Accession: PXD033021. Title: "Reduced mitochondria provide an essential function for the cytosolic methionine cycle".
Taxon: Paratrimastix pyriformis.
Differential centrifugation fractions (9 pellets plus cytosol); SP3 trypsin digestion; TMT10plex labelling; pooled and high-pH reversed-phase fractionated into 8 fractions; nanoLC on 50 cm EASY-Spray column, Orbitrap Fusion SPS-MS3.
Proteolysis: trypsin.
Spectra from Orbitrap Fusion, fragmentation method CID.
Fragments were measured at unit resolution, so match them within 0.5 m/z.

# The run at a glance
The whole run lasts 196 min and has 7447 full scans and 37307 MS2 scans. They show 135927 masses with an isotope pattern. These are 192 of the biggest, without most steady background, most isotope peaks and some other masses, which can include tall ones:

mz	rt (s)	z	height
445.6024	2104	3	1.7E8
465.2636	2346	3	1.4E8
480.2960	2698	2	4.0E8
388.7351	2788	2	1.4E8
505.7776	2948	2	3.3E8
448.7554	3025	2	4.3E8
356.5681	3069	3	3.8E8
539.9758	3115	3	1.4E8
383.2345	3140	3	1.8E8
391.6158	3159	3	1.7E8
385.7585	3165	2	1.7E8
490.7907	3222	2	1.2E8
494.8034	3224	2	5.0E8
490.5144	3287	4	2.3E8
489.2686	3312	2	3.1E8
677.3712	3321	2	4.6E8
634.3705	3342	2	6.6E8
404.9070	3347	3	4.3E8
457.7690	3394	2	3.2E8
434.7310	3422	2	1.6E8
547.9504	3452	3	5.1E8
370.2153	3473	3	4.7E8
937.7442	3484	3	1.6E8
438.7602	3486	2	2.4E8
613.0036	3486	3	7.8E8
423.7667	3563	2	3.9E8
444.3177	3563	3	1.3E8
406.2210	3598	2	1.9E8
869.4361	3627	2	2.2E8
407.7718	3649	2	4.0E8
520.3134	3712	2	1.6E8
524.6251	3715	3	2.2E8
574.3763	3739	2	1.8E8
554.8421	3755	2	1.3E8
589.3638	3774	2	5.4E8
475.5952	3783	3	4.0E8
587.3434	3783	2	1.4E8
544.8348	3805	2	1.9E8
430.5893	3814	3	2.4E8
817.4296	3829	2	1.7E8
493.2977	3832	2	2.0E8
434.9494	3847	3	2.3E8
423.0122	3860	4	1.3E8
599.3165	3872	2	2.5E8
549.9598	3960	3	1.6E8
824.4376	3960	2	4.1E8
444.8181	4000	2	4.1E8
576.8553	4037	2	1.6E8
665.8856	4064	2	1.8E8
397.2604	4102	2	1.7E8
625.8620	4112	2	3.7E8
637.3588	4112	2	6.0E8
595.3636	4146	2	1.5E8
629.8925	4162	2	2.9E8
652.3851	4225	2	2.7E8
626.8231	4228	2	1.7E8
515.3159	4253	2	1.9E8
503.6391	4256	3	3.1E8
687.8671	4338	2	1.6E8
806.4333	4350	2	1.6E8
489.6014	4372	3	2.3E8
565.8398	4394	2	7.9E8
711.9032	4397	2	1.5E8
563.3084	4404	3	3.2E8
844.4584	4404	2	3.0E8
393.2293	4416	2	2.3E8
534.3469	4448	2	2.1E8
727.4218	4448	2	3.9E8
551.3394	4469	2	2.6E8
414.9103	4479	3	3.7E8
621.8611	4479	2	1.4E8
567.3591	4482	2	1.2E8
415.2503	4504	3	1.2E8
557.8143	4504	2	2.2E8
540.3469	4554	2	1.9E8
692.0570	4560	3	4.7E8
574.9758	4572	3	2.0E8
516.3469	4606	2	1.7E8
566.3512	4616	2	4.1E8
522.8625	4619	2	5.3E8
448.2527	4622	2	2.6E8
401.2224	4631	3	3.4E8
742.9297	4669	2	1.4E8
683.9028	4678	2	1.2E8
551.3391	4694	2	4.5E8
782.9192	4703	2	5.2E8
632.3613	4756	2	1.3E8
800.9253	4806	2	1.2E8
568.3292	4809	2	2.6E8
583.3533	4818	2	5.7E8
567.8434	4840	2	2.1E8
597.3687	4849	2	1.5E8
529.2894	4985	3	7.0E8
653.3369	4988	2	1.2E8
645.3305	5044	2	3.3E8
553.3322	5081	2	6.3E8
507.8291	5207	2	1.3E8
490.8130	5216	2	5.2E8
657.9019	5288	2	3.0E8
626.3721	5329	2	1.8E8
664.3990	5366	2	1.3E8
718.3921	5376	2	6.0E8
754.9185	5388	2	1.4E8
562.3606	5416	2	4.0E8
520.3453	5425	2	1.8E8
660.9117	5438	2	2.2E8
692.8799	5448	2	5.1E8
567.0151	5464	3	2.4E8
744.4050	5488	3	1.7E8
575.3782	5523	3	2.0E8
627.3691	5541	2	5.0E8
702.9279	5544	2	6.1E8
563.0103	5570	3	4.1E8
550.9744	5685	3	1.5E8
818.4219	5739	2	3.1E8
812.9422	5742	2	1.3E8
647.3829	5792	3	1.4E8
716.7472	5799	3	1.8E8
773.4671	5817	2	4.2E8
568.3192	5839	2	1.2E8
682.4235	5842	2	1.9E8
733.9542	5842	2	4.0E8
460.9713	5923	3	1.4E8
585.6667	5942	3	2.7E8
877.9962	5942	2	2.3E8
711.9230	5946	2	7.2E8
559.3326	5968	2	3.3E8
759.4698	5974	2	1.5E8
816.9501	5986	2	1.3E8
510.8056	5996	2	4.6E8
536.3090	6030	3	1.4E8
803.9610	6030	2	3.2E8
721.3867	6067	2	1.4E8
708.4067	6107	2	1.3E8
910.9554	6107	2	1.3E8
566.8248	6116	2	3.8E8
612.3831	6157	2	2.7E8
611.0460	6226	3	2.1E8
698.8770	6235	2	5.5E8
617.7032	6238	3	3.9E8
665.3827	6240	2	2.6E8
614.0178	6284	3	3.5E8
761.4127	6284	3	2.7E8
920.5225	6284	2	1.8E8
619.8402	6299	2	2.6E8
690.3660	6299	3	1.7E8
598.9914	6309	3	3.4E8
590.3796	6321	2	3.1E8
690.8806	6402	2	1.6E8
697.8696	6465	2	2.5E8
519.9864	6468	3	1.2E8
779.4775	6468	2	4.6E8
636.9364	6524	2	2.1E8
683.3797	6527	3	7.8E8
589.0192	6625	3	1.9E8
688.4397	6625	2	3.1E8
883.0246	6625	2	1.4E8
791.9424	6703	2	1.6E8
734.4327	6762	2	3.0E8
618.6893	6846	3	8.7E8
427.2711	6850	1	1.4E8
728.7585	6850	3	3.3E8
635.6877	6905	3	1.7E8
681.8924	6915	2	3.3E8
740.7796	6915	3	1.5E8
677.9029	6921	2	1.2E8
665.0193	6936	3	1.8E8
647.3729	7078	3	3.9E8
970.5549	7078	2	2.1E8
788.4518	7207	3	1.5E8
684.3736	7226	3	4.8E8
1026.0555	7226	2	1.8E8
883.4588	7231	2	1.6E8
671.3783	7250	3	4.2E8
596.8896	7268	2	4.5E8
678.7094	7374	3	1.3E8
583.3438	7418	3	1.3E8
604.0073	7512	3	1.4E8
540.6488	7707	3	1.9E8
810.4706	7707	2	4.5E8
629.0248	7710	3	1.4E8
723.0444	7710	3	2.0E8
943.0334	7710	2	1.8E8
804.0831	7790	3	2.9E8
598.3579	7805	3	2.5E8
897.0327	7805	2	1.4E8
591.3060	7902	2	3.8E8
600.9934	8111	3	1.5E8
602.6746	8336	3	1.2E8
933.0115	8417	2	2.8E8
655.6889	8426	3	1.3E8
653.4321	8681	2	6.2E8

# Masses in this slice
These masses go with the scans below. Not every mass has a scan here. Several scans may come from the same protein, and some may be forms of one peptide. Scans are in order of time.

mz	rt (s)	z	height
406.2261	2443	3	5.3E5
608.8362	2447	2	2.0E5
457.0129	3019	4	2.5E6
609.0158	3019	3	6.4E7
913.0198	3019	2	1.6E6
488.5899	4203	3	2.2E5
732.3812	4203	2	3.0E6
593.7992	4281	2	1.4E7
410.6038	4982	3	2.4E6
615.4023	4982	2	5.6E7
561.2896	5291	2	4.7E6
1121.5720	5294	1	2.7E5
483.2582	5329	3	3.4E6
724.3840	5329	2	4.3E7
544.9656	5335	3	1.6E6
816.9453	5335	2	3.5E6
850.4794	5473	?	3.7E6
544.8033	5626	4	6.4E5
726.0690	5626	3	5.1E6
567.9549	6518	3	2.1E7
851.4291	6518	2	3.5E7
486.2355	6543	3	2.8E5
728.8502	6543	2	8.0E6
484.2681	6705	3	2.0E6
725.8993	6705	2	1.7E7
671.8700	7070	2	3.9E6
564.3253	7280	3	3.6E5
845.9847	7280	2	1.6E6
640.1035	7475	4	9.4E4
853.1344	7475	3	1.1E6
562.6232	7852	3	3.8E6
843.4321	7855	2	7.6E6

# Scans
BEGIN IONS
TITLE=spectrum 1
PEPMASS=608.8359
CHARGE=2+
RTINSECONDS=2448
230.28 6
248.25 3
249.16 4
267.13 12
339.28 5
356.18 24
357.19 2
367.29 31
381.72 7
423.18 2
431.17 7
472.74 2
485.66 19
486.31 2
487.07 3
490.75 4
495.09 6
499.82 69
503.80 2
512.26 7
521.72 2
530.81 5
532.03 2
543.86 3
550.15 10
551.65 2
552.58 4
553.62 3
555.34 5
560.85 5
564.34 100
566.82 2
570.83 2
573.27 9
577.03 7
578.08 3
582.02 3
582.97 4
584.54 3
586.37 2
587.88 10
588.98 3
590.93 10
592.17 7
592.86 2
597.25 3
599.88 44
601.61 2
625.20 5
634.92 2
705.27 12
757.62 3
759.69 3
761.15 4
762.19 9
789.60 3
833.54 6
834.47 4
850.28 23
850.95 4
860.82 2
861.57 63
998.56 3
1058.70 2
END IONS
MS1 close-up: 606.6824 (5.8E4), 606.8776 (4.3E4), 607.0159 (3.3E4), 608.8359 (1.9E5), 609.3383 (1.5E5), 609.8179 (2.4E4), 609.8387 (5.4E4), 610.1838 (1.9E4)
Interpreted peaks:
- 339.28: a1
- 356.18: y3
- 357.19: y3 isotope
- 367.29: b1
- 499.82: b7++
- 512.26: y5
- 564.34: a3
- 599.88: parent-H2O++
- 625.20: y6
- 705.27: b4
- 762.19: b5
- 850.28: y8
- 861.57: b6
- 998.56: b7
Proposed sequence: (+229.16)-HPQLGVHEA
Est. probability: 0.99
Lower-ranked matches: none
From: NAD(P) transhydrogenase, mitochondrial (PAPYR_8461, B0F474)

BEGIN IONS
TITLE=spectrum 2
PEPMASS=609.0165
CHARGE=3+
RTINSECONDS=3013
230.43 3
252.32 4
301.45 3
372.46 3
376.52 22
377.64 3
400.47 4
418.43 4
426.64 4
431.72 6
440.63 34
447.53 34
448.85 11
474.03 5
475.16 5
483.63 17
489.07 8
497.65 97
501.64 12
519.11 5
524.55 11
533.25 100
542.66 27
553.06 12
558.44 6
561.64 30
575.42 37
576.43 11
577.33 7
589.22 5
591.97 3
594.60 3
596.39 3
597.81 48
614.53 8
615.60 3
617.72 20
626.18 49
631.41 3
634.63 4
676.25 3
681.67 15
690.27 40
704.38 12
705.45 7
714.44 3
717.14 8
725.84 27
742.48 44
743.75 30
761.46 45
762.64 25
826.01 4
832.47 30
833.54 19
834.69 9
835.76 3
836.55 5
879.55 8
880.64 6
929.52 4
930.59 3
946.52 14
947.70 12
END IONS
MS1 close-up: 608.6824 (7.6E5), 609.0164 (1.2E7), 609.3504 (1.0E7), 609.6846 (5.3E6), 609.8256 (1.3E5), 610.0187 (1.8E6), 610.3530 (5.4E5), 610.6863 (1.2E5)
Interpreted peaks:
- 440.63: b6++
- 447.53: y2
- 474.03: y7++
- 497.65: b7++
- 533.25: b8++
- 542.66: y8++
- 561.64: b9++
- 575.42: y3
- 576.43: y3 isotope
- 596.39: b4-H2O
- 614.53: b4
- 615.60: b4 isotope
- 626.18: b10++
- 690.27: b11++
- 704.38: y4
- 705.45: y4 isotope
- 725.84: b12++
- 742.48: b5
- 761.46: y5
- 762.64: y5 isotope
- 832.47: y6
- 833.54: y6 isotope
- 879.55: b6
- 929.52: y7-NH3
- 946.52: y7
Proposed sequence: (+229.16)-AVTIQHNAGEQAK(+229.16)
Est. probability: 0.99
Lower-ranked matches: none
From: NAD(P) transhydrogenase, mitochondrial (PAPYR_8461, B0F474)

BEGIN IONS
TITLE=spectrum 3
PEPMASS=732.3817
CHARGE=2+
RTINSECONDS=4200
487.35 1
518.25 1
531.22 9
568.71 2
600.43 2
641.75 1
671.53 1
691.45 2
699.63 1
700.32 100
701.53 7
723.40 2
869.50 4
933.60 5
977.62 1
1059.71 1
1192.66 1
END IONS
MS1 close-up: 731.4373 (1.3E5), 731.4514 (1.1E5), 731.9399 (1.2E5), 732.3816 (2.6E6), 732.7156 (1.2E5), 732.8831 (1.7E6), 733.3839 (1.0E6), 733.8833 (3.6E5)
Interpreted peaks:
- 487.35: b3
- 531.22: y4
- 600.43: b4
- 671.53: b5
- 723.40: parent-H2O++
- 933.60: b7
- 1192.66: b9
Proposed sequence: (+229.16)-GTVIAM(+15.99)DC(+57.02)VPR
Est. probability: 0.90
Lower-ranked matches: none
From: NAD(P) transhydrogenase, mitochondrial (PAPYR_8461, B0F474)

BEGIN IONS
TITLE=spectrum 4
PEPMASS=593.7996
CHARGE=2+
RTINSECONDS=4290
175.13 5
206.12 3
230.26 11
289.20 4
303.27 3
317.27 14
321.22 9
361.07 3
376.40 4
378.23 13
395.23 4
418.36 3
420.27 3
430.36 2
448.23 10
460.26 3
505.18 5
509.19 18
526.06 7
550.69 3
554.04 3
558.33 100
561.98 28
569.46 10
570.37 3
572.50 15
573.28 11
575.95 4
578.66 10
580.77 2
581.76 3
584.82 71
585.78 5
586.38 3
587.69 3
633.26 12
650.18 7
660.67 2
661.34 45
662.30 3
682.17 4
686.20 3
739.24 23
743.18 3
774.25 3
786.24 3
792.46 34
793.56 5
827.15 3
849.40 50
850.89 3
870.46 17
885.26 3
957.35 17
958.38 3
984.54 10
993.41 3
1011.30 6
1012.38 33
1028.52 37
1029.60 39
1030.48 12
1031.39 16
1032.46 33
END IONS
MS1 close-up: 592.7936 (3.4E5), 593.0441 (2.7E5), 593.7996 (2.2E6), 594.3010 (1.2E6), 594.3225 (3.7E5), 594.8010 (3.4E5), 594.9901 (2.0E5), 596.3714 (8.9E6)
Interpreted peaks:
- 175.13: y1
- 289.20: a1
- 317.27: b1
- 321.22: y2-NH3
- 378.23: y3-NH3
- 395.23: y3
- 420.27: a2
- 430.36: b2-H2O
- 448.23: b2
- 505.18: b3
- 509.19: y4-NH3
- 584.82: parent-H2O++
- 633.26: a5
- 661.34: b5
- 662.30: b5 isotope
- 682.17: y6
- 739.24: y7
- 774.25: b6-H2O
- 792.46: b6
- 793.56: b6 isotope
- 849.40: b7
- 870.46: y8
- 984.54: a8
- 1012.38: b8
Proposed sequence: (+229.16)-SMGGVMGYR
Est. probability: 0.99
Lower-ranked matches: none
From: NAD(P) transhydrogenase, mitochondrial (PAPYR_8461, B0F474)

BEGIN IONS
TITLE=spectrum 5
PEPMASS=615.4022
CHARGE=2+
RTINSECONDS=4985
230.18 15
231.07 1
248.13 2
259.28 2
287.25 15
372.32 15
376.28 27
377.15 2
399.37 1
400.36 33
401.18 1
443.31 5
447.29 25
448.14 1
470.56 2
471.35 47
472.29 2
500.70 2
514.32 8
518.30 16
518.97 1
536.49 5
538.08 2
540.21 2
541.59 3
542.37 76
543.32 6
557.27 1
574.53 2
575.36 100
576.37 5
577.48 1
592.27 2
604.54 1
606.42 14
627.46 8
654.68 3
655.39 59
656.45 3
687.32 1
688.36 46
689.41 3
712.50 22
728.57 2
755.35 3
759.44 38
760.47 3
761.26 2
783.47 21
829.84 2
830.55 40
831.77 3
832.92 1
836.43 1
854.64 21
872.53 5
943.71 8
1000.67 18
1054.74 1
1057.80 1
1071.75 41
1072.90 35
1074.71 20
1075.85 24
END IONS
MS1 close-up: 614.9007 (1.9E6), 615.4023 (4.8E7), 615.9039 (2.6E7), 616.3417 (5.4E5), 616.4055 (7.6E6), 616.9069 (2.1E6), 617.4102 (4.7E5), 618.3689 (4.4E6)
Interpreted peaks:
- 259.28: a1
- 287.25: b1
- 372.32: a2
- 376.28: y1
- 377.15: y1 isotope
- 400.36: b2
- 401.18: b2 isotope
- 443.31: a3
- 447.29: y2
- 448.14: y2 isotope
- 471.35: b3
- 472.29: b3 isotope
- 514.32: a4
- 518.30: y3
- 542.37: b4
- 543.32: b4 isotope
- 575.36: y4
- 576.37: y4 isotope
- 606.42: parent-H2O++
- 627.46: a5
- 655.39: b5
- 656.45: b5 isotope
- 688.36: y5
- 689.41: y5 isotope
- 712.50: b6
- 759.44: y6
- 760.47: y6 isotope
- 783.47: b7
- 830.55: y7
- 854.64: b8
- 943.71: y8
Proposed sequence: (+229.16)-GLAAIGAAK(+229.16)
Est. probability: 0.99
Lower-ranked matches: none
From: NAD(P) transhydrogenase, mitochondrial (PAPYR_8461, B0F474)

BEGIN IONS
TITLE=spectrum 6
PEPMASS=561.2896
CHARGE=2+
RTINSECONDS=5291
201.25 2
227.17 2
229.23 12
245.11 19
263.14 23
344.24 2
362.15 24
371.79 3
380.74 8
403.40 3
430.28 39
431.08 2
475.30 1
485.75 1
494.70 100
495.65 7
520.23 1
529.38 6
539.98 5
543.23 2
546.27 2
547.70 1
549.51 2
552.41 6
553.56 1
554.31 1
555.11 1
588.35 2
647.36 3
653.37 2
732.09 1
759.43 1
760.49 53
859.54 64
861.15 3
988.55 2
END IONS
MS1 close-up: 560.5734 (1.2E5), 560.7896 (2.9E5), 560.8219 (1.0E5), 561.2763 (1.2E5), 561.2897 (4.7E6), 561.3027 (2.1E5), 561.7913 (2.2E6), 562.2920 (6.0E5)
Interpreted peaks:
- 229.23: y4-H2O++
- 245.11: y2-H2O
- 263.14: y2
- 362.15: y3
- 529.38: b3-NH3
- 552.41: parent-H2O++
- 647.36: b4
- 760.49: b5
- 859.54: b6
- 988.55: b7
Proposed sequence: (+229.16)-VGC(+57.02)TIVED
Est. probability: 0.99
Lower-ranked matches: none
From: NAD(P) transhydrogenase, mitochondrial (PAPYR_8461, B0F474)

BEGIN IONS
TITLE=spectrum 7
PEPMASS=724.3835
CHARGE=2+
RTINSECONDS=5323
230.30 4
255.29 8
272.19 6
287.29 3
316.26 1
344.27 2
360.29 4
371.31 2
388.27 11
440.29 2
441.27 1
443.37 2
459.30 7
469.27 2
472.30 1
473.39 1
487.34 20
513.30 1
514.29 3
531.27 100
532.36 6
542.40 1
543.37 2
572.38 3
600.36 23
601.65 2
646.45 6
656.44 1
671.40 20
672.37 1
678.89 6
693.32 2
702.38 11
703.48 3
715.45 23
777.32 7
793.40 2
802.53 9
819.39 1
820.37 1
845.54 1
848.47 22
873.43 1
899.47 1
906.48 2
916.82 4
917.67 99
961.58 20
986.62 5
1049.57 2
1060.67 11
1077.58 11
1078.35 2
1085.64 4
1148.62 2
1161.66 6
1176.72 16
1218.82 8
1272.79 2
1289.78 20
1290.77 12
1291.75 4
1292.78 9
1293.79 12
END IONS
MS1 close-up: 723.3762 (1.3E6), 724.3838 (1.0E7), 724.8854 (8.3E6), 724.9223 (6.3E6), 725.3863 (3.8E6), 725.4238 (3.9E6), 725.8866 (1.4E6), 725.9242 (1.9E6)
Against scan 3, the neutral mass is about 16.00 Da lighter. Recurring here: scan 3's b3, b4, b5 and y4. Moved by the same mass: scan 3's b7 to 917.67, b9 to 1176.72.
Interpreted peaks:
- 255.29: y2-NH3
- 272.19: y2
- 287.29: b1
- 360.29: a2
- 371.31: y3
- 388.27: b2
- 459.30: a3
- 487.34: b3
- 514.29: y4-NH3
- 531.27: y4
- 532.36: y4 isotope
- 600.36: b4
- 646.45: y5
- 671.40: b5
- 672.37: b5 isotope
- 715.45: parent-H2O++
- 777.32: y6
- 802.53: b6
- 848.47: y7
- 917.67: b7
- 961.58: y8
- 1060.67: y9
- 1077.58: b8
- 1148.62: a9
- 1161.66: y10
- 1176.72: b9
Proposed sequence: (+229.16)-GTVIAMDC(+57.02)VPR
Est. probability: 0.99
Lower-ranked matches: none
From: NAD(P) transhydrogenase, mitochondrial (PAPYR_8461, B0F474)

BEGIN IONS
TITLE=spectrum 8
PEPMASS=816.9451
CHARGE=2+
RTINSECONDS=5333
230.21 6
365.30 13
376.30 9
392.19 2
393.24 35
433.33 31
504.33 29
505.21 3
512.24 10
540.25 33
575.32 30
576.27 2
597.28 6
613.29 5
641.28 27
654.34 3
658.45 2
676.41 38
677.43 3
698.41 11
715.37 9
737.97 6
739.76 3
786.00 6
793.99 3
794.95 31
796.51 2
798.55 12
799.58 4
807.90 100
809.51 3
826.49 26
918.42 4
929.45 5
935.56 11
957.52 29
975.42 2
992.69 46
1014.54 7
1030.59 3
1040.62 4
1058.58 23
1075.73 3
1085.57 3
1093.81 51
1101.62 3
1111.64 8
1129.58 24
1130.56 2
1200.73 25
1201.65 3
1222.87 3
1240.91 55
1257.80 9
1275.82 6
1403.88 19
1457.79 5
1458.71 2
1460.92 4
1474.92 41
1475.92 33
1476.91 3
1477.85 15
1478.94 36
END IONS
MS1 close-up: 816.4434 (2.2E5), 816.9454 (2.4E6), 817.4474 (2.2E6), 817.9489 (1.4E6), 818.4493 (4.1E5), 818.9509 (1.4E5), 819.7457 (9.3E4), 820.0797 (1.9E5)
Interpreted peaks:
- 365.30: a1
- 376.30: y1
- 393.24: b1
- 433.33: y2
- 504.33: y3
- 505.21: y3 isotope
- 512.24: a2
- 540.25: b2
- 575.32: y4
- 576.27: y4 isotope
- 613.29: a3
- 641.28: b3
- 658.45: y5-H2O
- 676.41: y5
- 677.43: y5 isotope
- 698.41: b4
- 798.55: a5
- 807.90: parent-H2O++
- 809.51: b5-NH3
- 826.49: b5
- 929.45: a6
- 935.56: y7
- 957.52: b6
- 992.69: y8
- 1030.59: a7
- 1040.62: b7-H2O
- 1058.58: b7
- 1075.73: y9-H2O
- 1093.81: y9
- 1101.62: a8
- 1111.64: b8-H2O
- 1129.58: b8
- 1130.56: b8 isotope
- 1200.73: b9
- 1201.65: b9 isotope
- 1240.91: y10
- 1257.80: b10
Proposed sequence: (+229.16)-YFTGQMTAAGK(+229.16)
Est. probability: 0.99
Lower-ranked matches: none
From: NAD(P) transhydrogenase, mitochondrial (PAPYR_8461, B0F474)

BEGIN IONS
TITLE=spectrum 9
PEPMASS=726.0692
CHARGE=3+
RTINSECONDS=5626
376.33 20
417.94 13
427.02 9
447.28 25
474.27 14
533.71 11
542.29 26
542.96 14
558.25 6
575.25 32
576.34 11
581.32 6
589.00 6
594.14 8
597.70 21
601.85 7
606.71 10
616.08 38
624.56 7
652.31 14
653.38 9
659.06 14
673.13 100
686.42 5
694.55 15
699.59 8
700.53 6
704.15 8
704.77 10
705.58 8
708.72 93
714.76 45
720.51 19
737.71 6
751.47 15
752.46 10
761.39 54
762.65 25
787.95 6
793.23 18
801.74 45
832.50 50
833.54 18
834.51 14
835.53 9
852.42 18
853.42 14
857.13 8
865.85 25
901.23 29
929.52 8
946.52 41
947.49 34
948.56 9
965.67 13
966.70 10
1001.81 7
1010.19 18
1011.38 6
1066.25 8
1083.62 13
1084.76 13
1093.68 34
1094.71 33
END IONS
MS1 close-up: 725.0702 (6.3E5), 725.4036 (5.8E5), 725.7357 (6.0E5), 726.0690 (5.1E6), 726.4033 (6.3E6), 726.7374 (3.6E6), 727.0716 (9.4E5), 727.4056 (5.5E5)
Relative to scan 2, this peptide measures about 351.16 Da heavier. Shared peaks include scan 2's y2, y3, y5, y6, y7 and y8++. Moved by the same mass, divided by the ion's charge: that scan's b4 to 965.67 (b7 here), b5 to 1093.68 (b8 here), b6++ to 616.08 (b9++ here), b7++ to 673.13 (b10++ here), b8++ to 708.72 (b11++ here).
Interpreted peaks:
- 376.33: y1
- 447.28: y2
- 542.29: y8++
- 558.25: y3-NH3
- 575.25: y3
- 576.34: y3 isotope
- 581.32: b3
- 606.71: y9++ or b9-H2O++
- 616.08: b9++
- 652.31: b4
- 673.13: b10++
- 686.42: y4-H2O
- 699.59: b11-H2O++
- 708.72: b11++
- 751.47: b5
- 752.46: b5 isotope
- 761.39: y5
- 801.74: b13++
- 832.50: y6
- 833.54: y6 isotope
- 852.42: b6
- 865.85: b14++
- 929.52: y7-NH3
- 946.52: y7
- 965.67: b7
- 966.70: b7 isotope
- 1083.62: y8
- 1093.68: b8
Proposed sequence: (+229.16)-FGFAVTIQHNAGEQAK(+229.16)
Est. probability: 0.99
Lower-ranked matches: none
From: NAD(P) transhydrogenase, mitochondrial (PAPYR_8461, B0F474)

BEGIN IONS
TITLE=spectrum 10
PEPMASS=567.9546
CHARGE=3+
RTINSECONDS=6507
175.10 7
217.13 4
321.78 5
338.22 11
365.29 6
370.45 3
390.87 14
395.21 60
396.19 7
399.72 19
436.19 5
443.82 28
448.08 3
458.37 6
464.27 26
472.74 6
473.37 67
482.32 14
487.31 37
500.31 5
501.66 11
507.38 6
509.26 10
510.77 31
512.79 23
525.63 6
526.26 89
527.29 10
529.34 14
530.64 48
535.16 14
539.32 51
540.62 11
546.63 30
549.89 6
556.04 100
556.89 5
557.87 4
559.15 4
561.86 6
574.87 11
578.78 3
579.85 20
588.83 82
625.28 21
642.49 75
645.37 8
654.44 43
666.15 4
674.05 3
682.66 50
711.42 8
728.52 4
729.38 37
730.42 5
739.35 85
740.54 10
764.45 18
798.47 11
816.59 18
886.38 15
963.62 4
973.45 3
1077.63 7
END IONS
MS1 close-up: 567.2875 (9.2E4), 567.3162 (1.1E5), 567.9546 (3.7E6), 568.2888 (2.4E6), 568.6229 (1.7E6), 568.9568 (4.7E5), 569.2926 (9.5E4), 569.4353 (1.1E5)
Against scan 4, this peptide measures about 515.26 Da heavier. The peaks in common include scan 4's y1, y3 and y7. Moved by the same mass: that scan's b2 to 963.62 (b7 here).
Interpreted peaks:
- 175.10: y1
- 338.22: y2
- 370.45: y7++
- 395.21: y3
- 396.19: y3 isotope
- 443.82: y8++
- 458.37: b2
- 473.37: b7-H2O++
- 482.32: b7++
- 487.31: y9++
- 509.26: y4-NH3
- 510.77: b8++
- 526.26: y4
- 527.29: y4 isotope
- 529.34: b3
- 530.64: y10++
- 539.32: b9++
- 579.85: b10-H2O++
- 588.83: b10++
- 625.28: y5
- 642.49: b4
- 645.37: b11-H2O++
- 654.44: b11++
- 682.66: b12++
- 711.42: b5-H2O
- 729.38: b5
- 730.42: b5 isotope
- 739.35: y7
- 740.54: y7 isotope
- 764.45: b13++
- 798.47: b6-H2O
- 816.59: b6
- 886.38: y8
- 963.62: b7
- 973.45: y9
- 1077.63: b9
Proposed sequence: (+229.16)-LDALSSM(+15.99)GGVMGYR
Est. probability: 0.99
Lower-ranked matches: none
From: NAD(P) transhydrogenase, mitochondrial (PAPYR_8461, B0F474)

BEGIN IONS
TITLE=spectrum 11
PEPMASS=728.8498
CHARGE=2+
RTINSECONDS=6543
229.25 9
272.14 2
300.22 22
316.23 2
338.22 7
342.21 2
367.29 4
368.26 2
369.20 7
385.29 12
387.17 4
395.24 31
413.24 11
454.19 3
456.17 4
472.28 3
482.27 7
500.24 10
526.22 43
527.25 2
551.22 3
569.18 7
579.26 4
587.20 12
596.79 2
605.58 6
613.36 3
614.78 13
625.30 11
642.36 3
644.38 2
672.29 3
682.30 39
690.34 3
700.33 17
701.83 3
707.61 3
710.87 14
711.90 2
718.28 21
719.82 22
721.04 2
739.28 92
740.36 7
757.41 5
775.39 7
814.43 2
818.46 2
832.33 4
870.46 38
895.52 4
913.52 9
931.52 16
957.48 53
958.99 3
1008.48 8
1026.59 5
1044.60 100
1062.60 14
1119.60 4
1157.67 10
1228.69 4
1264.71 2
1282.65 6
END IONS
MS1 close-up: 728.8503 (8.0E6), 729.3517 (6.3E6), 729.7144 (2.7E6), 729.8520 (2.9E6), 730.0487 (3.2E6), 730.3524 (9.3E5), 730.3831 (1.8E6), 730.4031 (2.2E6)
Against scan 10, this peptide measures about 245.16 Da lighter. Recurring here: that scan's y2, y3, y4, y5 and y7. Shifted by that mass: scan 10's b7 to 718.28, b9 to 832.33.
Interpreted peaks:
- 229.25: b2
- 272.14: a3
- 300.22: b3
- 338.22: y2
- 385.29: a4
- 395.24: y3
- 413.24: b4
- 472.28: a5
- 482.27: b5-H2O
- 500.24: b5
- 526.22: y4
- 527.25: y4 isotope
- 569.18: b6-H2O
- 579.26: y11++
- 587.20: b6
- 614.78: y12++
- 625.30: y5
- 672.29: y13++
- 682.30: y6
- 690.34: a7
- 700.33: b7-H2O
- 718.28: b7
- 719.82: parent-H2O++
- 739.28: y7
- 740.36: y7 isotope
- 757.41: b8-H2O
- 775.39: b8
- 814.43: b9-H2O
- 832.33: b9
- 870.46: y8
- 913.52: b10-H2O
- 931.52: b10
- 957.48: y9
- 1026.59: y10-H2O
- 1044.60: y10
- 1062.60: b11
- 1119.60: b12
- 1157.67: y11
- 1228.69: y12
- 1264.71: b13-H2O
- 1282.65: b13
Proposed sequence: LDALSSMGGVMGYR
Est. probability: 0.99
Lower-ranked matches: none
From: NAD(P) transhydrogenase, mitochondrial (PAPYR_8461, B0F474)

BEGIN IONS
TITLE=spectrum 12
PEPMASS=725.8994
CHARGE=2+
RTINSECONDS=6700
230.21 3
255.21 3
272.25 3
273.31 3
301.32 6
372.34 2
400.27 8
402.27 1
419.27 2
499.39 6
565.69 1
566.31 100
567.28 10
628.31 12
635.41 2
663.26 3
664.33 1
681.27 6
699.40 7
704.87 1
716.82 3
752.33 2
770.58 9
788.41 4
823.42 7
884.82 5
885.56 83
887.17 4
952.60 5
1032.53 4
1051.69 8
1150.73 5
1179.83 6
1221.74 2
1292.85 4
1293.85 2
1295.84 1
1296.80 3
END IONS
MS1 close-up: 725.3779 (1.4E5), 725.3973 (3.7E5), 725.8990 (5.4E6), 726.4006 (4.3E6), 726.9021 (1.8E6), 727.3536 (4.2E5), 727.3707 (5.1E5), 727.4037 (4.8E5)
Interpreted peaks:
- 255.21: y2-NH3
- 272.25: y2
- 301.32: b1
- 372.34: a2
- 400.27: b2
- 419.27: y3
- 499.39: b3
- 566.31: y4
- 567.28: y4 isotope
- 628.31: b4
- 699.40: b5
- 716.82: parent-H2O++
- 770.58: b6
- 823.42: y7
- 885.56: b7
- 952.60: y8
- 1032.53: b8
- 1051.69: y9
- 1150.73: y10
- 1179.83: b9
Proposed sequence: (+229.16)-AVVEAAN(+0.98)FFPR
Est. probability: 0.99
Lower-ranked matches: none
From: NAD(P) transhydrogenase, mitochondrial (PAPYR_8461, B0F474)

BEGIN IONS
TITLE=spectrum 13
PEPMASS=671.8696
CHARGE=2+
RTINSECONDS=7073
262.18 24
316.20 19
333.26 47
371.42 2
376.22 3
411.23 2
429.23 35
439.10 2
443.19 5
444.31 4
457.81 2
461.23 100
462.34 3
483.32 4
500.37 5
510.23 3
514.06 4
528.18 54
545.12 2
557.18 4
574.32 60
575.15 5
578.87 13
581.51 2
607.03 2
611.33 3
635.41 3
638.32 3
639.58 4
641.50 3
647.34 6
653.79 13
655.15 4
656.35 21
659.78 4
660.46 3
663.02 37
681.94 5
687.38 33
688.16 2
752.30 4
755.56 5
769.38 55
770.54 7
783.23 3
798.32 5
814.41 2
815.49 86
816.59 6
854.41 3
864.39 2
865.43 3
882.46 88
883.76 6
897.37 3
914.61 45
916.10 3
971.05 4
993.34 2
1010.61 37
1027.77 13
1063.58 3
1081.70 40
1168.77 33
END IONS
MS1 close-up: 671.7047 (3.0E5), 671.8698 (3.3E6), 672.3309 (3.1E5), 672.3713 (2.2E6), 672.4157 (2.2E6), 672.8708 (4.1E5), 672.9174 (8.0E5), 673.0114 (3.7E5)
Interpreted peaks:
- 262.18: y2
- 316.20: b3 or y3-NH3
- 333.26: y3
- 411.23: b4-H2O
- 429.23: b4
- 443.19: y4-H2O
- 457.81: y8++
- 461.23: y4
- 462.34: y4 isotope
- 500.37: a5
- 510.23: b5-H2O
- 528.18: b5
- 574.32: y5
- 575.15: y5 isotope
- 578.87: y10++
- 638.32: b6-H2O
- 656.35: b6
- 663.02: parent-H2O++
- 687.38: y6
- 769.38: b7
- 770.54: b7 isotope
- 815.49: y7
- 816.59: y7 isotope
- 865.43: b8-NH3
- 882.46: b8
- 914.61: y8
- 1010.61: b9
- 1027.77: y9
- 1063.58: b10-H2O
- 1081.70: b10
- 1168.77: b11
Proposed sequence: DAELVQLLQASR
Est. probability: 0.99
Lower-ranked matches: none
From: NAD(P) transhydrogenase, mitochondrial (PAPYR_8461, B0F474)

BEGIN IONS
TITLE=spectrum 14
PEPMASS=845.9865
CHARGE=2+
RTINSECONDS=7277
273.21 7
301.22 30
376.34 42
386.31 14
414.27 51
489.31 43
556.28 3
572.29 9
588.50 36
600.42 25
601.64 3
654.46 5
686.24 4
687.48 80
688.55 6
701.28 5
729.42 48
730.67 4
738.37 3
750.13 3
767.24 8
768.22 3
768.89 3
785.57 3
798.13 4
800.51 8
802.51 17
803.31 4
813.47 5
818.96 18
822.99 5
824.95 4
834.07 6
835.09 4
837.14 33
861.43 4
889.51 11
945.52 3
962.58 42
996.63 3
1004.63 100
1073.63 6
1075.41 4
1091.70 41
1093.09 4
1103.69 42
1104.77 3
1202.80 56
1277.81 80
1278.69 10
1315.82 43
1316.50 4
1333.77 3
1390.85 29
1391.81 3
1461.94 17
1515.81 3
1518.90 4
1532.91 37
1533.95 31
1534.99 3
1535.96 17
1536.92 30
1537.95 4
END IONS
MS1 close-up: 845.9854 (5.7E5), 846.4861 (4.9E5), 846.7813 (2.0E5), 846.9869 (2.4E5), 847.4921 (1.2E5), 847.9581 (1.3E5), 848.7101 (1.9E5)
Interpreted peaks:
- 273.21: a1
- 301.22: b1
- 376.34: y1
- 386.31: a2
- 414.27: b2
- 489.31: y2
- 572.29: a3
- 588.50: y3
- 600.42: b3
- 687.48: y4
- 688.55: y4 isotope
- 729.42: b4
- 785.57: y5-NH3
- 802.51: y5
- 837.14: parent-H2O++
- 861.43: a5
- 889.51: b5
- 945.52: y6-NH3
- 962.58: y6
- 1004.63: b6
- 1073.63: y7-H2O
- 1091.70: y7
- 1103.69: b7
- 1104.77: b7 isotope
- 1202.80: b8
- 1277.81: y8
- 1278.69: y8 isotope
- 1315.82: b9
- 1390.85: y9
- 1391.81: y9 isotope
Proposed sequence: (+229.16)-AIWEC(+57.02)DVVLK(+229.16)
Est. probability: 0.99
Lower-ranked matches: none
From: NAD(P) transhydrogenase, mitochondrial (PAPYR_8461, B0F474)

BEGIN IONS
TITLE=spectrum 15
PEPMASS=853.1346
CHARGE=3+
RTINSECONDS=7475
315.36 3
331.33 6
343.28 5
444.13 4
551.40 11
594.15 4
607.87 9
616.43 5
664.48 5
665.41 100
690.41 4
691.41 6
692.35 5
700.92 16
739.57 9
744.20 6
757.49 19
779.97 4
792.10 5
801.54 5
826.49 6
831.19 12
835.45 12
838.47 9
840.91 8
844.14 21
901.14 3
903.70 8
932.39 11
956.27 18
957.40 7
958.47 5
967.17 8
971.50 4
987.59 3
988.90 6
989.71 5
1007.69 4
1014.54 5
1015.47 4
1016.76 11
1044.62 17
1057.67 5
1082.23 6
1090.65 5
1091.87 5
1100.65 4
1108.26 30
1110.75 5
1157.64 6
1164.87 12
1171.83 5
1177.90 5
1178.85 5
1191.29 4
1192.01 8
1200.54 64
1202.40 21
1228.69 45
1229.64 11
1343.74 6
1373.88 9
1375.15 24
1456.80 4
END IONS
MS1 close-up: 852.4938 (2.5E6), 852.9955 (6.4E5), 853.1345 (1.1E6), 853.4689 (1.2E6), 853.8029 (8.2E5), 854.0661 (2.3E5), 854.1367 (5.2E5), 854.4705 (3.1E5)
Against scan 11, this peptide measures about 1100.70 Da heavier. The peaks in common include that scan's y7, y10, y11 and y12.
Interpreted peaks:
- 315.36: a1
- 343.28: b1
- 551.40: b6++
- 607.87: b7++
- 616.43: b4
- 664.48: y6-H2O
- 665.41: b8++ or y6-NH3
- 700.92: b9++
- 739.57: y7
- 757.49: b10++
- 967.17: b15++
- 1016.76: b16++
- 1044.62: y10
- 1057.67: y18++
- 1082.23: b17++
- 1108.26: y19++
- 1110.75: b18++
- 1157.64: y11
- 1228.69: y12
- 1229.64: y12 isotope
- 1343.74: y13
- 1456.80: y14
Proposed sequence: (+229.16)-ITTAQK(+229.16)LDALSSMGGVMGYR
Est. probability: 0.99
Lower-ranked matches: none
From: NAD(P) transhydrogenase, mitochondrial (PAPYR_8461, B0F474)

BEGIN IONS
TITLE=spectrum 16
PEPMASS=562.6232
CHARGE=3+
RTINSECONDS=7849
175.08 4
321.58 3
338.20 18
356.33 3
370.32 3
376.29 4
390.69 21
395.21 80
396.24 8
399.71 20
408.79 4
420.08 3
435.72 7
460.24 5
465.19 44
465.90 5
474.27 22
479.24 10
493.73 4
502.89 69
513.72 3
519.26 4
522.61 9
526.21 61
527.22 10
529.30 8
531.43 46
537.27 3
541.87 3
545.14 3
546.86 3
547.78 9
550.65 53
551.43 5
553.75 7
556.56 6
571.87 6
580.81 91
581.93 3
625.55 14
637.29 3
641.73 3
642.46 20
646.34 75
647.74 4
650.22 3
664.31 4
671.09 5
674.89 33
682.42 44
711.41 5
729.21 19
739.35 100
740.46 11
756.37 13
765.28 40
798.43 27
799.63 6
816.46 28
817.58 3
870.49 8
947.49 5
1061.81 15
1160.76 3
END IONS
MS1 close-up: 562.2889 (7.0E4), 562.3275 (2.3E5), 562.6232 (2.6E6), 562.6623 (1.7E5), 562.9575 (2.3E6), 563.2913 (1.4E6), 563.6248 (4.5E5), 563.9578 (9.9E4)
Against scan 11, this peptide measures about 229.16 Da heavier. Shared peaks include scan 11's y2, y3, y4, y6, y7 and y8. Moved by the same mass: that scan's b3 to 529.30, b4 to 642.46, b6 to 816.46, b7 to 947.49, b10 to 1160.76.
Interpreted peaks:
- 175.08: y1
- 338.20: y2
- 370.32: y7++
- 395.21: y3
- 396.24: y3 isotope
- 435.72: y8++
- 465.19: b7-H2O++
- 474.27: b7++
- 479.24: y9++
- 493.73: b8-H2O++
- 502.89: b8++
- 513.72: y10-H2O++
- 522.61: y10++ or b9-H2O++
- 526.21: y4
- 527.22: y4 isotope
- 529.30: b3
- 531.43: b9++
- 571.87: b10-H2O++
- 580.81: b10++
- 637.29: b11-H2O++
- 642.46: b4
- 646.34: b11++
- 664.31: y6-H2O
- 674.89: b12++
- 682.42: y6
- 711.41: b5-H2O
- 739.35: y7
- 740.46: y7 isotope
- 756.37: b13++
- 798.43: b6-H2O
- 816.46: b6
- 817.58: b6 isotope
- 870.49: y8
- 947.49: b7
- 1160.76: b10
Proposed sequence: (+229.16)-LDALSSMGGVMGYR
Est. probability: 0.99
Lower-ranked matches: none
From: NAD(P) transhydrogenase, mitochondrial (PAPYR_8461, B0F474)

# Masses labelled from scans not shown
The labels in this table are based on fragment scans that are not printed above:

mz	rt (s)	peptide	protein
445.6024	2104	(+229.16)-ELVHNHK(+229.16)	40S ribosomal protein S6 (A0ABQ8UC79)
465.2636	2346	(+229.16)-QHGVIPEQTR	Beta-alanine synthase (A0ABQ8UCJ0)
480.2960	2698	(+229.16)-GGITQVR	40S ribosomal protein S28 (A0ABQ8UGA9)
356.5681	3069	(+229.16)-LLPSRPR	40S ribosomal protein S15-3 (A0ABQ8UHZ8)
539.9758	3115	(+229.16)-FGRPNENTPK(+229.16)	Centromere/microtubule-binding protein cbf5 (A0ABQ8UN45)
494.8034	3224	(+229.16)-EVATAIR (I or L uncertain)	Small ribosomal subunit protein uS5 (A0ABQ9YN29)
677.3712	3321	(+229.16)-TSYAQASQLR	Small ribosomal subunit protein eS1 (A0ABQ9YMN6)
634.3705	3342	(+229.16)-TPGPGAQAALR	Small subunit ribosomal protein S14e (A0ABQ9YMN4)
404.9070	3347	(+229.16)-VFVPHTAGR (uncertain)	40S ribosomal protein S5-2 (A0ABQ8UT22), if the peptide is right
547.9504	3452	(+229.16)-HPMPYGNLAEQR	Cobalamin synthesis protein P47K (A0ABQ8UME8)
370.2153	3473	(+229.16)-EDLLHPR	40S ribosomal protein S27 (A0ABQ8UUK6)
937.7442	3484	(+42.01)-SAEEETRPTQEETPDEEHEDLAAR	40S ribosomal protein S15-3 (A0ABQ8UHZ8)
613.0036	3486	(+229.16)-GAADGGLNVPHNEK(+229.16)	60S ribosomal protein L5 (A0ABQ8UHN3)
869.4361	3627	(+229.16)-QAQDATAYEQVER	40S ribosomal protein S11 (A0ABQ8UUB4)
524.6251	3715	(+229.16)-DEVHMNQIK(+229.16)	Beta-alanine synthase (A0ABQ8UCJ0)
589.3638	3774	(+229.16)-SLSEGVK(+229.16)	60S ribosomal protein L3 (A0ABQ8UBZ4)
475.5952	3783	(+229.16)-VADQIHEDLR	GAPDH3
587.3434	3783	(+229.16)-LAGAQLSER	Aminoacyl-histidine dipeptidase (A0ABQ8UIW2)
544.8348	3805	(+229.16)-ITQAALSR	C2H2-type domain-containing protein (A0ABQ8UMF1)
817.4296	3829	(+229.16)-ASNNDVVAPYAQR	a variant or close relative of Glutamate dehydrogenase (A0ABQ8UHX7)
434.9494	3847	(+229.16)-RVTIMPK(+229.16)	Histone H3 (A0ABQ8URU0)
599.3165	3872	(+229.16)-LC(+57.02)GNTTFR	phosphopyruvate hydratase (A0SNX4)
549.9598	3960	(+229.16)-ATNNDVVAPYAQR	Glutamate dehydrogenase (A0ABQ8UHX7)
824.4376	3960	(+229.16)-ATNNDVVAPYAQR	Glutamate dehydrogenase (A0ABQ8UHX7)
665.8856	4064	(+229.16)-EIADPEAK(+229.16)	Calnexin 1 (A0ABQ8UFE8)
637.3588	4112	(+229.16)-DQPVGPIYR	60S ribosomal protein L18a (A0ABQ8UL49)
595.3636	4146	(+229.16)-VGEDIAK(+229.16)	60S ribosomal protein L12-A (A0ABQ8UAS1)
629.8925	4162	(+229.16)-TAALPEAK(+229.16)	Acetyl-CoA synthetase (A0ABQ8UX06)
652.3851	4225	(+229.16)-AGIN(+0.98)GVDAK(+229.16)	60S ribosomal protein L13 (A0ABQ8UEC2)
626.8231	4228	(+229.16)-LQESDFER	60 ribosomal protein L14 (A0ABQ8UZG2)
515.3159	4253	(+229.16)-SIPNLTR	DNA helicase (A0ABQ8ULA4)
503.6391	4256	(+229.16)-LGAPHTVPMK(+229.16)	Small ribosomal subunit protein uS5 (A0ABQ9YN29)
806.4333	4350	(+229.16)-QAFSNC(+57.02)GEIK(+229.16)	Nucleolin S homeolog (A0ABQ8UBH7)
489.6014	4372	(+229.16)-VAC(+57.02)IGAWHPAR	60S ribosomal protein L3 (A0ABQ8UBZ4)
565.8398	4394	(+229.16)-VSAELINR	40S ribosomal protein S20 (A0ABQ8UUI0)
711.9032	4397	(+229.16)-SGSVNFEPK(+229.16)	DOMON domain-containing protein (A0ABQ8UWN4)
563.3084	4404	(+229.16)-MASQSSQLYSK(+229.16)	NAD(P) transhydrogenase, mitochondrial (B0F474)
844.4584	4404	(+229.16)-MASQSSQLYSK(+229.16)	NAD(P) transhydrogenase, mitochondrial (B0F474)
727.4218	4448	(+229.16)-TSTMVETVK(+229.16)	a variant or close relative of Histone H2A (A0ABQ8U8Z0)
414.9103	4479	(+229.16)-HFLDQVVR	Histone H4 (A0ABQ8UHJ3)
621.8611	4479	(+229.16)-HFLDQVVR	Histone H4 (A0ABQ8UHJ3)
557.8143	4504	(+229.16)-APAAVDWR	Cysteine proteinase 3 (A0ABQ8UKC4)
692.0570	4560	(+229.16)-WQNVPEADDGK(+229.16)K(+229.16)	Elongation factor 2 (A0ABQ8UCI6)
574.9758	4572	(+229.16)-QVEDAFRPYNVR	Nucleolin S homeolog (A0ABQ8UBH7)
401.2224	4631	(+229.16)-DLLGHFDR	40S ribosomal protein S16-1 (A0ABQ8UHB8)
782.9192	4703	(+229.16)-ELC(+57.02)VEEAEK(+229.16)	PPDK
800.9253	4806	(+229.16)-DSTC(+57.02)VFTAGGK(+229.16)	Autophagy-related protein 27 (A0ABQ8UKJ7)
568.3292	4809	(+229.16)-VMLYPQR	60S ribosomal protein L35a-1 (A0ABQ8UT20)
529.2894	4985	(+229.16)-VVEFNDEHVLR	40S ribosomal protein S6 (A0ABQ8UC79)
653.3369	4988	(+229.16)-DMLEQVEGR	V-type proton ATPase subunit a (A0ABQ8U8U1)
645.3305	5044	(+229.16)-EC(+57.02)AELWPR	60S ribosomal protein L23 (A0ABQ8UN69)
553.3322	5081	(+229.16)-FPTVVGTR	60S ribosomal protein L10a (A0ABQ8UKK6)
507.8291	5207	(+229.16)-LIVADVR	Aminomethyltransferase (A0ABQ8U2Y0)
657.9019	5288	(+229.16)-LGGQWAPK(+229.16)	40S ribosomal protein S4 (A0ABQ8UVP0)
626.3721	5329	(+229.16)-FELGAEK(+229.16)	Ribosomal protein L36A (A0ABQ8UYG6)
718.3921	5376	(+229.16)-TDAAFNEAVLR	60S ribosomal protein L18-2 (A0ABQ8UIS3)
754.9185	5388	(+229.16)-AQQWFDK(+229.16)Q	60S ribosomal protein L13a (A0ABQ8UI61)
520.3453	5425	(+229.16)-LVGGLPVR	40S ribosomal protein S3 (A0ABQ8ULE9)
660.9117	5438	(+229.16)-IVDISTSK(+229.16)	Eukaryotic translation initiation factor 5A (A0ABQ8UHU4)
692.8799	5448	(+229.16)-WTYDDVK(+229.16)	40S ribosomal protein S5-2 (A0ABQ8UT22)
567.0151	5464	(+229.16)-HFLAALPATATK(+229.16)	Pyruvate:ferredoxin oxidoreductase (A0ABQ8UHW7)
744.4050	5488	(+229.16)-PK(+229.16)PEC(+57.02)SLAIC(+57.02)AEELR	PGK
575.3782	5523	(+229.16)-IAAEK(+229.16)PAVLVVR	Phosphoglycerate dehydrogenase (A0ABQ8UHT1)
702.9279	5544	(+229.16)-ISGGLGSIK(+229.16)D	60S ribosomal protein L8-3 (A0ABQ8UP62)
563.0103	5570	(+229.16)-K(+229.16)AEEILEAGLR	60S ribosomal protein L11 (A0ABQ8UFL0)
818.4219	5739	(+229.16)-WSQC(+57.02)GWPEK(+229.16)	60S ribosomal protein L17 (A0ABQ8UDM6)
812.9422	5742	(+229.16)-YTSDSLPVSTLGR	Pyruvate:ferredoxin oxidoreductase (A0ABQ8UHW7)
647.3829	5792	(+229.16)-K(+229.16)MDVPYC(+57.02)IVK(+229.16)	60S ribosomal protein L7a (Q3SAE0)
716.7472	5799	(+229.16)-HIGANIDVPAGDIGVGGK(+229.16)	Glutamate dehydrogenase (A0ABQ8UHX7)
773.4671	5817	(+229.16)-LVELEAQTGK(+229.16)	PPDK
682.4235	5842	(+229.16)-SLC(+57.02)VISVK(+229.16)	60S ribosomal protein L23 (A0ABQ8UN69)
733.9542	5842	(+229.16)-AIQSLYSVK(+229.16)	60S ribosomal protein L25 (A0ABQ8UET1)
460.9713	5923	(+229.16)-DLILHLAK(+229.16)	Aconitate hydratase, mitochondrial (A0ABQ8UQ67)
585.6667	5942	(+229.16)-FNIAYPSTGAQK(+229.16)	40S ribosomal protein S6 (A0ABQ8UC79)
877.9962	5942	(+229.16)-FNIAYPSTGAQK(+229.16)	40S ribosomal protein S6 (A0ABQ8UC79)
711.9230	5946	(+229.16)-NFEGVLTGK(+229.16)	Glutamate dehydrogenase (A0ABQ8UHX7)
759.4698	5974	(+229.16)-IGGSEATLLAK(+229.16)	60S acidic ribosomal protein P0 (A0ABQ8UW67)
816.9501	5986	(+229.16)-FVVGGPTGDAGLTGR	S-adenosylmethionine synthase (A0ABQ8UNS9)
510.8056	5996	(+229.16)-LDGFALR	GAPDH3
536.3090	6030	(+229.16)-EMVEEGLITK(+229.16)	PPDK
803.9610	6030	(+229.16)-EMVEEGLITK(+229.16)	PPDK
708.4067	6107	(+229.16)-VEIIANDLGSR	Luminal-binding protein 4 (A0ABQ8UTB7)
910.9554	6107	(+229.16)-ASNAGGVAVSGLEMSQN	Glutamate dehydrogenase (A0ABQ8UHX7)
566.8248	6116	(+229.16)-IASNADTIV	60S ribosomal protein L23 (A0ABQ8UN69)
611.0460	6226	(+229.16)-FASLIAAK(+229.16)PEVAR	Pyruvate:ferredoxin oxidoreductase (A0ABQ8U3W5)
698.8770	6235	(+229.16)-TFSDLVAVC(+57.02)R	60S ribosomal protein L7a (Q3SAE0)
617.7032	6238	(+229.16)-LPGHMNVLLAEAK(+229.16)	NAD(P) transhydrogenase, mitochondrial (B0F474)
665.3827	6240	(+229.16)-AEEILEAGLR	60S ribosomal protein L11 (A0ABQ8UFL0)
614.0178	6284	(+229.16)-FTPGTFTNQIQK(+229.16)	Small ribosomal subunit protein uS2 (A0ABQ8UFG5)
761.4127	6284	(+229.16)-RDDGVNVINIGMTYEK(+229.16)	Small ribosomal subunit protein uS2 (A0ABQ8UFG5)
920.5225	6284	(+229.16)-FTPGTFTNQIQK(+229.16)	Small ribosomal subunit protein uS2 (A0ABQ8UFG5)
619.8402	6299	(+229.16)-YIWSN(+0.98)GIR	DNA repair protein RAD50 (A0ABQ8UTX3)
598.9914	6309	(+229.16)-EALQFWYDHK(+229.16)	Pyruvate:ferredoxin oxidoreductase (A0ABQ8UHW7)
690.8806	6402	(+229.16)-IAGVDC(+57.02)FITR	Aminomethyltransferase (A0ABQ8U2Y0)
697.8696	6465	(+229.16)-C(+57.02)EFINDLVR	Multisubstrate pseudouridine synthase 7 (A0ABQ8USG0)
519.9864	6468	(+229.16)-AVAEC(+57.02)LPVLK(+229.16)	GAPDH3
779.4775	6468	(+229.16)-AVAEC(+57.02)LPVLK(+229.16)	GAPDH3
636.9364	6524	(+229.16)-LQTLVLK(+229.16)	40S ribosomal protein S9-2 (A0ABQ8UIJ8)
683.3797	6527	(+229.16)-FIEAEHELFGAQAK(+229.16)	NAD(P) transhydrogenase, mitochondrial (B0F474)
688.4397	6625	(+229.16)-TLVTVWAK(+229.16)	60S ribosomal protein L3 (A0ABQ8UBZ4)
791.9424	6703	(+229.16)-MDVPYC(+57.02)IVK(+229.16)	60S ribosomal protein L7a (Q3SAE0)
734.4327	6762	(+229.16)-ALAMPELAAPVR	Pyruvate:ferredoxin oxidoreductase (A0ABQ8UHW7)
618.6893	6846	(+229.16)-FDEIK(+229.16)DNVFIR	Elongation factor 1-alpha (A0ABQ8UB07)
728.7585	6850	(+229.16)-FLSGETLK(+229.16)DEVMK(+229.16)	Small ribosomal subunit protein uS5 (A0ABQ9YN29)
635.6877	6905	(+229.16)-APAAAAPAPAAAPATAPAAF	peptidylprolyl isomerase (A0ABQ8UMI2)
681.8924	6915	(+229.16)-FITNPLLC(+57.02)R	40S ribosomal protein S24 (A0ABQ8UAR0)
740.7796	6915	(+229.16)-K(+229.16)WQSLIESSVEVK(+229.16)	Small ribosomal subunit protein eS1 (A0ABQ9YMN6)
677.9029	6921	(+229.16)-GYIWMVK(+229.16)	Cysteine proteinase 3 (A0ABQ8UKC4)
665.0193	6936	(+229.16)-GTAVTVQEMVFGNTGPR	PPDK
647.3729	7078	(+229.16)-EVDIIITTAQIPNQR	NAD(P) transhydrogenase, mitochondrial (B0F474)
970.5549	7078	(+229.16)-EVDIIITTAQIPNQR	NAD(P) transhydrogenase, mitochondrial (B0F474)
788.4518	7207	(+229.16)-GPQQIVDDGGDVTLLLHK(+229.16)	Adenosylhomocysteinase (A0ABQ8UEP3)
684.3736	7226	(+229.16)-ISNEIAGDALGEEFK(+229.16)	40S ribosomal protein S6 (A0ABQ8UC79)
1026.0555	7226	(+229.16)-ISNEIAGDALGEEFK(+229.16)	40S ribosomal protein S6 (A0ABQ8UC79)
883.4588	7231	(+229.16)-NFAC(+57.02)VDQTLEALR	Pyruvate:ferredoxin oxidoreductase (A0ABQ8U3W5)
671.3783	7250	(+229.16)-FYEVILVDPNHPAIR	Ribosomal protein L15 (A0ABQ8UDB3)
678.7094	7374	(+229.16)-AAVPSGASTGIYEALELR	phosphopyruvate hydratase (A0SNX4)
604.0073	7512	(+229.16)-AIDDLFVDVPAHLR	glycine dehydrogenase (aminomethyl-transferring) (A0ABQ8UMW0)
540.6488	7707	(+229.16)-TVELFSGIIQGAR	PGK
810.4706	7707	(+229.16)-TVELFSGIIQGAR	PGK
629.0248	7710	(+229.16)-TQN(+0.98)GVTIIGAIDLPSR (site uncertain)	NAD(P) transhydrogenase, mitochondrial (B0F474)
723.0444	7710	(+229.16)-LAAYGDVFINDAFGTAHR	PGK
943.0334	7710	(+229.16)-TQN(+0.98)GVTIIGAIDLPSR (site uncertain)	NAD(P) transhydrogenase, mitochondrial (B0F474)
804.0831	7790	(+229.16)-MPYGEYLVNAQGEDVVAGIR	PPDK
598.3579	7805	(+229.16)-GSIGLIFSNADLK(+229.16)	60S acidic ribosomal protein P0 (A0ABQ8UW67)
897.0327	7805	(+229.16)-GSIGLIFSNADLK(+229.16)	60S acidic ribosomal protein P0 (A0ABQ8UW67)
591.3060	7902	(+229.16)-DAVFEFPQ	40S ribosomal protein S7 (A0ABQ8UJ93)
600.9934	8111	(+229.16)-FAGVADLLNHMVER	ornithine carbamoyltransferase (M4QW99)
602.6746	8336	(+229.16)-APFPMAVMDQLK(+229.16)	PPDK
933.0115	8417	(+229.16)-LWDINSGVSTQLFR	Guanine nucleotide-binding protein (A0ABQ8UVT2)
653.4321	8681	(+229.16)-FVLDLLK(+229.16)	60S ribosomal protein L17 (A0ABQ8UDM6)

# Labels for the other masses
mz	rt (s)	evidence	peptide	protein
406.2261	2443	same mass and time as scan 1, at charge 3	(+229.16)-HPQLGVHEA	NAD(P) transhydrogenase, mitochondrial (B0F474)
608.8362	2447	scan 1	(+229.16)-HPQLGVHEA	NAD(P) transhydrogenase, mitochondrial (B0F474)
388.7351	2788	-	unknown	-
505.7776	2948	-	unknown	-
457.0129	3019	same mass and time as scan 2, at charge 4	(+229.16)-AVTIQHNAGEQAK(+229.16)	NAD(P) transhydrogenase, mitochondrial (B0F474)
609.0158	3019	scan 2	(+229.16)-AVTIQHNAGEQAK(+229.16)	NAD(P) transhydrogenase, mitochondrial (B0F474)
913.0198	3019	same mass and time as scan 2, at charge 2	(+229.16)-AVTIQHNAGEQAK(+229.16)	NAD(P) transhydrogenase, mitochondrial (B0F474)
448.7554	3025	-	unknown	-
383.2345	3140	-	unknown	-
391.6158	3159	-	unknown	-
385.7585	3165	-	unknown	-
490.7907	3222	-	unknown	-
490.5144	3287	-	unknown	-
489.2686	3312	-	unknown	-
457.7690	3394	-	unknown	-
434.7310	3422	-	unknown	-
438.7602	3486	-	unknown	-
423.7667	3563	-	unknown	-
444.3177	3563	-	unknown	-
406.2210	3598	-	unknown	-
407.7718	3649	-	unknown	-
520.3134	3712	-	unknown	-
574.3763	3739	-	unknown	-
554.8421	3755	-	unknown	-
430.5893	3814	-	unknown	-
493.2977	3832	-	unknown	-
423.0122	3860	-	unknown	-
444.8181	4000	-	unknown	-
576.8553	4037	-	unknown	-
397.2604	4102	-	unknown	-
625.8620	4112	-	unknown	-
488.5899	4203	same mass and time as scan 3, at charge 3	(+229.16)-GTVIAM(+15.99)DC(+57.02)VPR	NAD(P) transhydrogenase, mitochondrial (B0F474)
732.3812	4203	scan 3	(+229.16)-GTVIAM(+15.99)DC(+57.02)VPR	NAD(P) transhydrogenase, mitochondrial (B0F474)
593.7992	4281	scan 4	(+229.16)-SMGGVMGYR	NAD(P) transhydrogenase, mitochondrial (B0F474)
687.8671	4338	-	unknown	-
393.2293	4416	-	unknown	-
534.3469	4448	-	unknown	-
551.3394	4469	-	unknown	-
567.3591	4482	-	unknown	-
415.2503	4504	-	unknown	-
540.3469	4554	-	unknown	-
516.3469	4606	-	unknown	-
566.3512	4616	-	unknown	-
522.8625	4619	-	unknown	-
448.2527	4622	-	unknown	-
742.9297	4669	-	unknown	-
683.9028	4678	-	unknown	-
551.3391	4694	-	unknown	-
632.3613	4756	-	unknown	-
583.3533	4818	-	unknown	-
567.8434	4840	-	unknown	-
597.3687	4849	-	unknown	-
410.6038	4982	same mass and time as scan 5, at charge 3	(+229.16)-GLAAIGAAK(+229.16)	NAD(P) transhydrogenase, mitochondrial (B0F474)
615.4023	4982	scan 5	(+229.16)-GLAAIGAAK(+229.16)	NAD(P) transhydrogenase, mitochondrial (B0F474)
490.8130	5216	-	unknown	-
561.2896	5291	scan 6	(+229.16)-VGC(+57.02)TIVED	NAD(P) transhydrogenase, mitochondrial (B0F474)
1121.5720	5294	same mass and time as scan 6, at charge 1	(+229.16)-VGC(+57.02)TIVED	NAD(P) transhydrogenase, mitochondrial (B0F474)
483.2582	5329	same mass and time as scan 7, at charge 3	(+229.16)-GTVIAMDC(+57.02)VPR	NAD(P) transhydrogenase, mitochondrial (B0F474)
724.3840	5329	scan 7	(+229.16)-GTVIAMDC(+57.02)VPR	NAD(P) transhydrogenase, mitochondrial (B0F474)
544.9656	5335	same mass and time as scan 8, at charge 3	(+229.16)-YFTGQMTAAGK(+229.16)	NAD(P) transhydrogenase, mitochondrial (B0F474)
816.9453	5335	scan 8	(+229.16)-YFTGQMTAAGK(+229.16)	NAD(P) transhydrogenase, mitochondrial (B0F474)
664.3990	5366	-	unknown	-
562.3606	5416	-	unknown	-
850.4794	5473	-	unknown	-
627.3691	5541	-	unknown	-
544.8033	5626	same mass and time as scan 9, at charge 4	(+229.16)-FGFAVTIQHNAGEQAK(+229.16)	NAD(P) transhydrogenase, mitochondrial (B0F474)
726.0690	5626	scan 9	(+229.16)-FGFAVTIQHNAGEQAK(+229.16)	NAD(P) transhydrogenase, mitochondrial (B0F474)
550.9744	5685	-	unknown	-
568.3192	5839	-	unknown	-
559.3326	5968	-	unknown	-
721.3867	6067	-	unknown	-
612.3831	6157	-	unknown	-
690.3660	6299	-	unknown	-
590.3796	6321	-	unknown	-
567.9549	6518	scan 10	(+229.16)-LDALSSM(+15.99)GGVMGYR	NAD(P) transhydrogenase, mitochondrial (B0F474)
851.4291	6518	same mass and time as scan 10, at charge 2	(+229.16)-LDALSSM(+15.99)GGVMGYR	NAD(P) transhydrogenase, mitochondrial (B0F474)
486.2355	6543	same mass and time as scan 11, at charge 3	LDALSSMGGVMGYR	NAD(P) transhydrogenase, mitochondrial (B0F474)
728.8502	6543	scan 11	LDALSSMGGVMGYR	NAD(P) transhydrogenase, mitochondrial (B0F474)
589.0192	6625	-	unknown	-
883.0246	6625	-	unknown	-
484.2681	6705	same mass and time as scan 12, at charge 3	(+229.16)-AVVEAAN(+0.98)FFPR	NAD(P) transhydrogenase, mitochondrial (B0F474)
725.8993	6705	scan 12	(+229.16)-AVVEAAN(+0.98)FFPR	NAD(P) transhydrogenase, mitochondrial (B0F474)
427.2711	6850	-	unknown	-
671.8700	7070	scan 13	DAELVQLLQASR	NAD(P) transhydrogenase, mitochondrial (B0F474)
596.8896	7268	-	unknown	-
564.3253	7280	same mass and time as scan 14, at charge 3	(+229.16)-AIWEC(+57.02)DVVLK(+229.16)	NAD(P) transhydrogenase, mitochondrial (B0F474)
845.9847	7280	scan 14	(+229.16)-AIWEC(+57.02)DVVLK(+229.16)	NAD(P) transhydrogenase, mitochondrial (B0F474)
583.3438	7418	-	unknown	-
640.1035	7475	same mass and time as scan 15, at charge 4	(+229.16)-ITTAQK(+229.16)LDALSSMGGVMGYR	NAD(P) transhydrogenase, mitochondrial (B0F474)
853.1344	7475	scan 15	(+229.16)-ITTAQK(+229.16)LDALSSMGGVMGYR	NAD(P) transhydrogenase, mitochondrial (B0F474)
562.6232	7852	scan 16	(+229.16)-LDALSSMGGVMGYR	NAD(P) transhydrogenase, mitochondrial (B0F474)
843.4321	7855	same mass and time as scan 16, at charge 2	(+229.16)-LDALSSMGGVMGYR	NAD(P) transhydrogenase, mitochondrial (B0F474)
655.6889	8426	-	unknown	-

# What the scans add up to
- Scans 1, 2, 3, 4, 5, 6, 7, 8, 9, 10, 11, 12, 13, 14, 15 and 16: 13 peptides of NAD(P) transhydrogenase, mitochondrial (PAPYR_8461, B0F474). These scans cover residues 563-578, 587-594, 597-606, 613-621, 639-703 and 718-726 of its 1151 residues.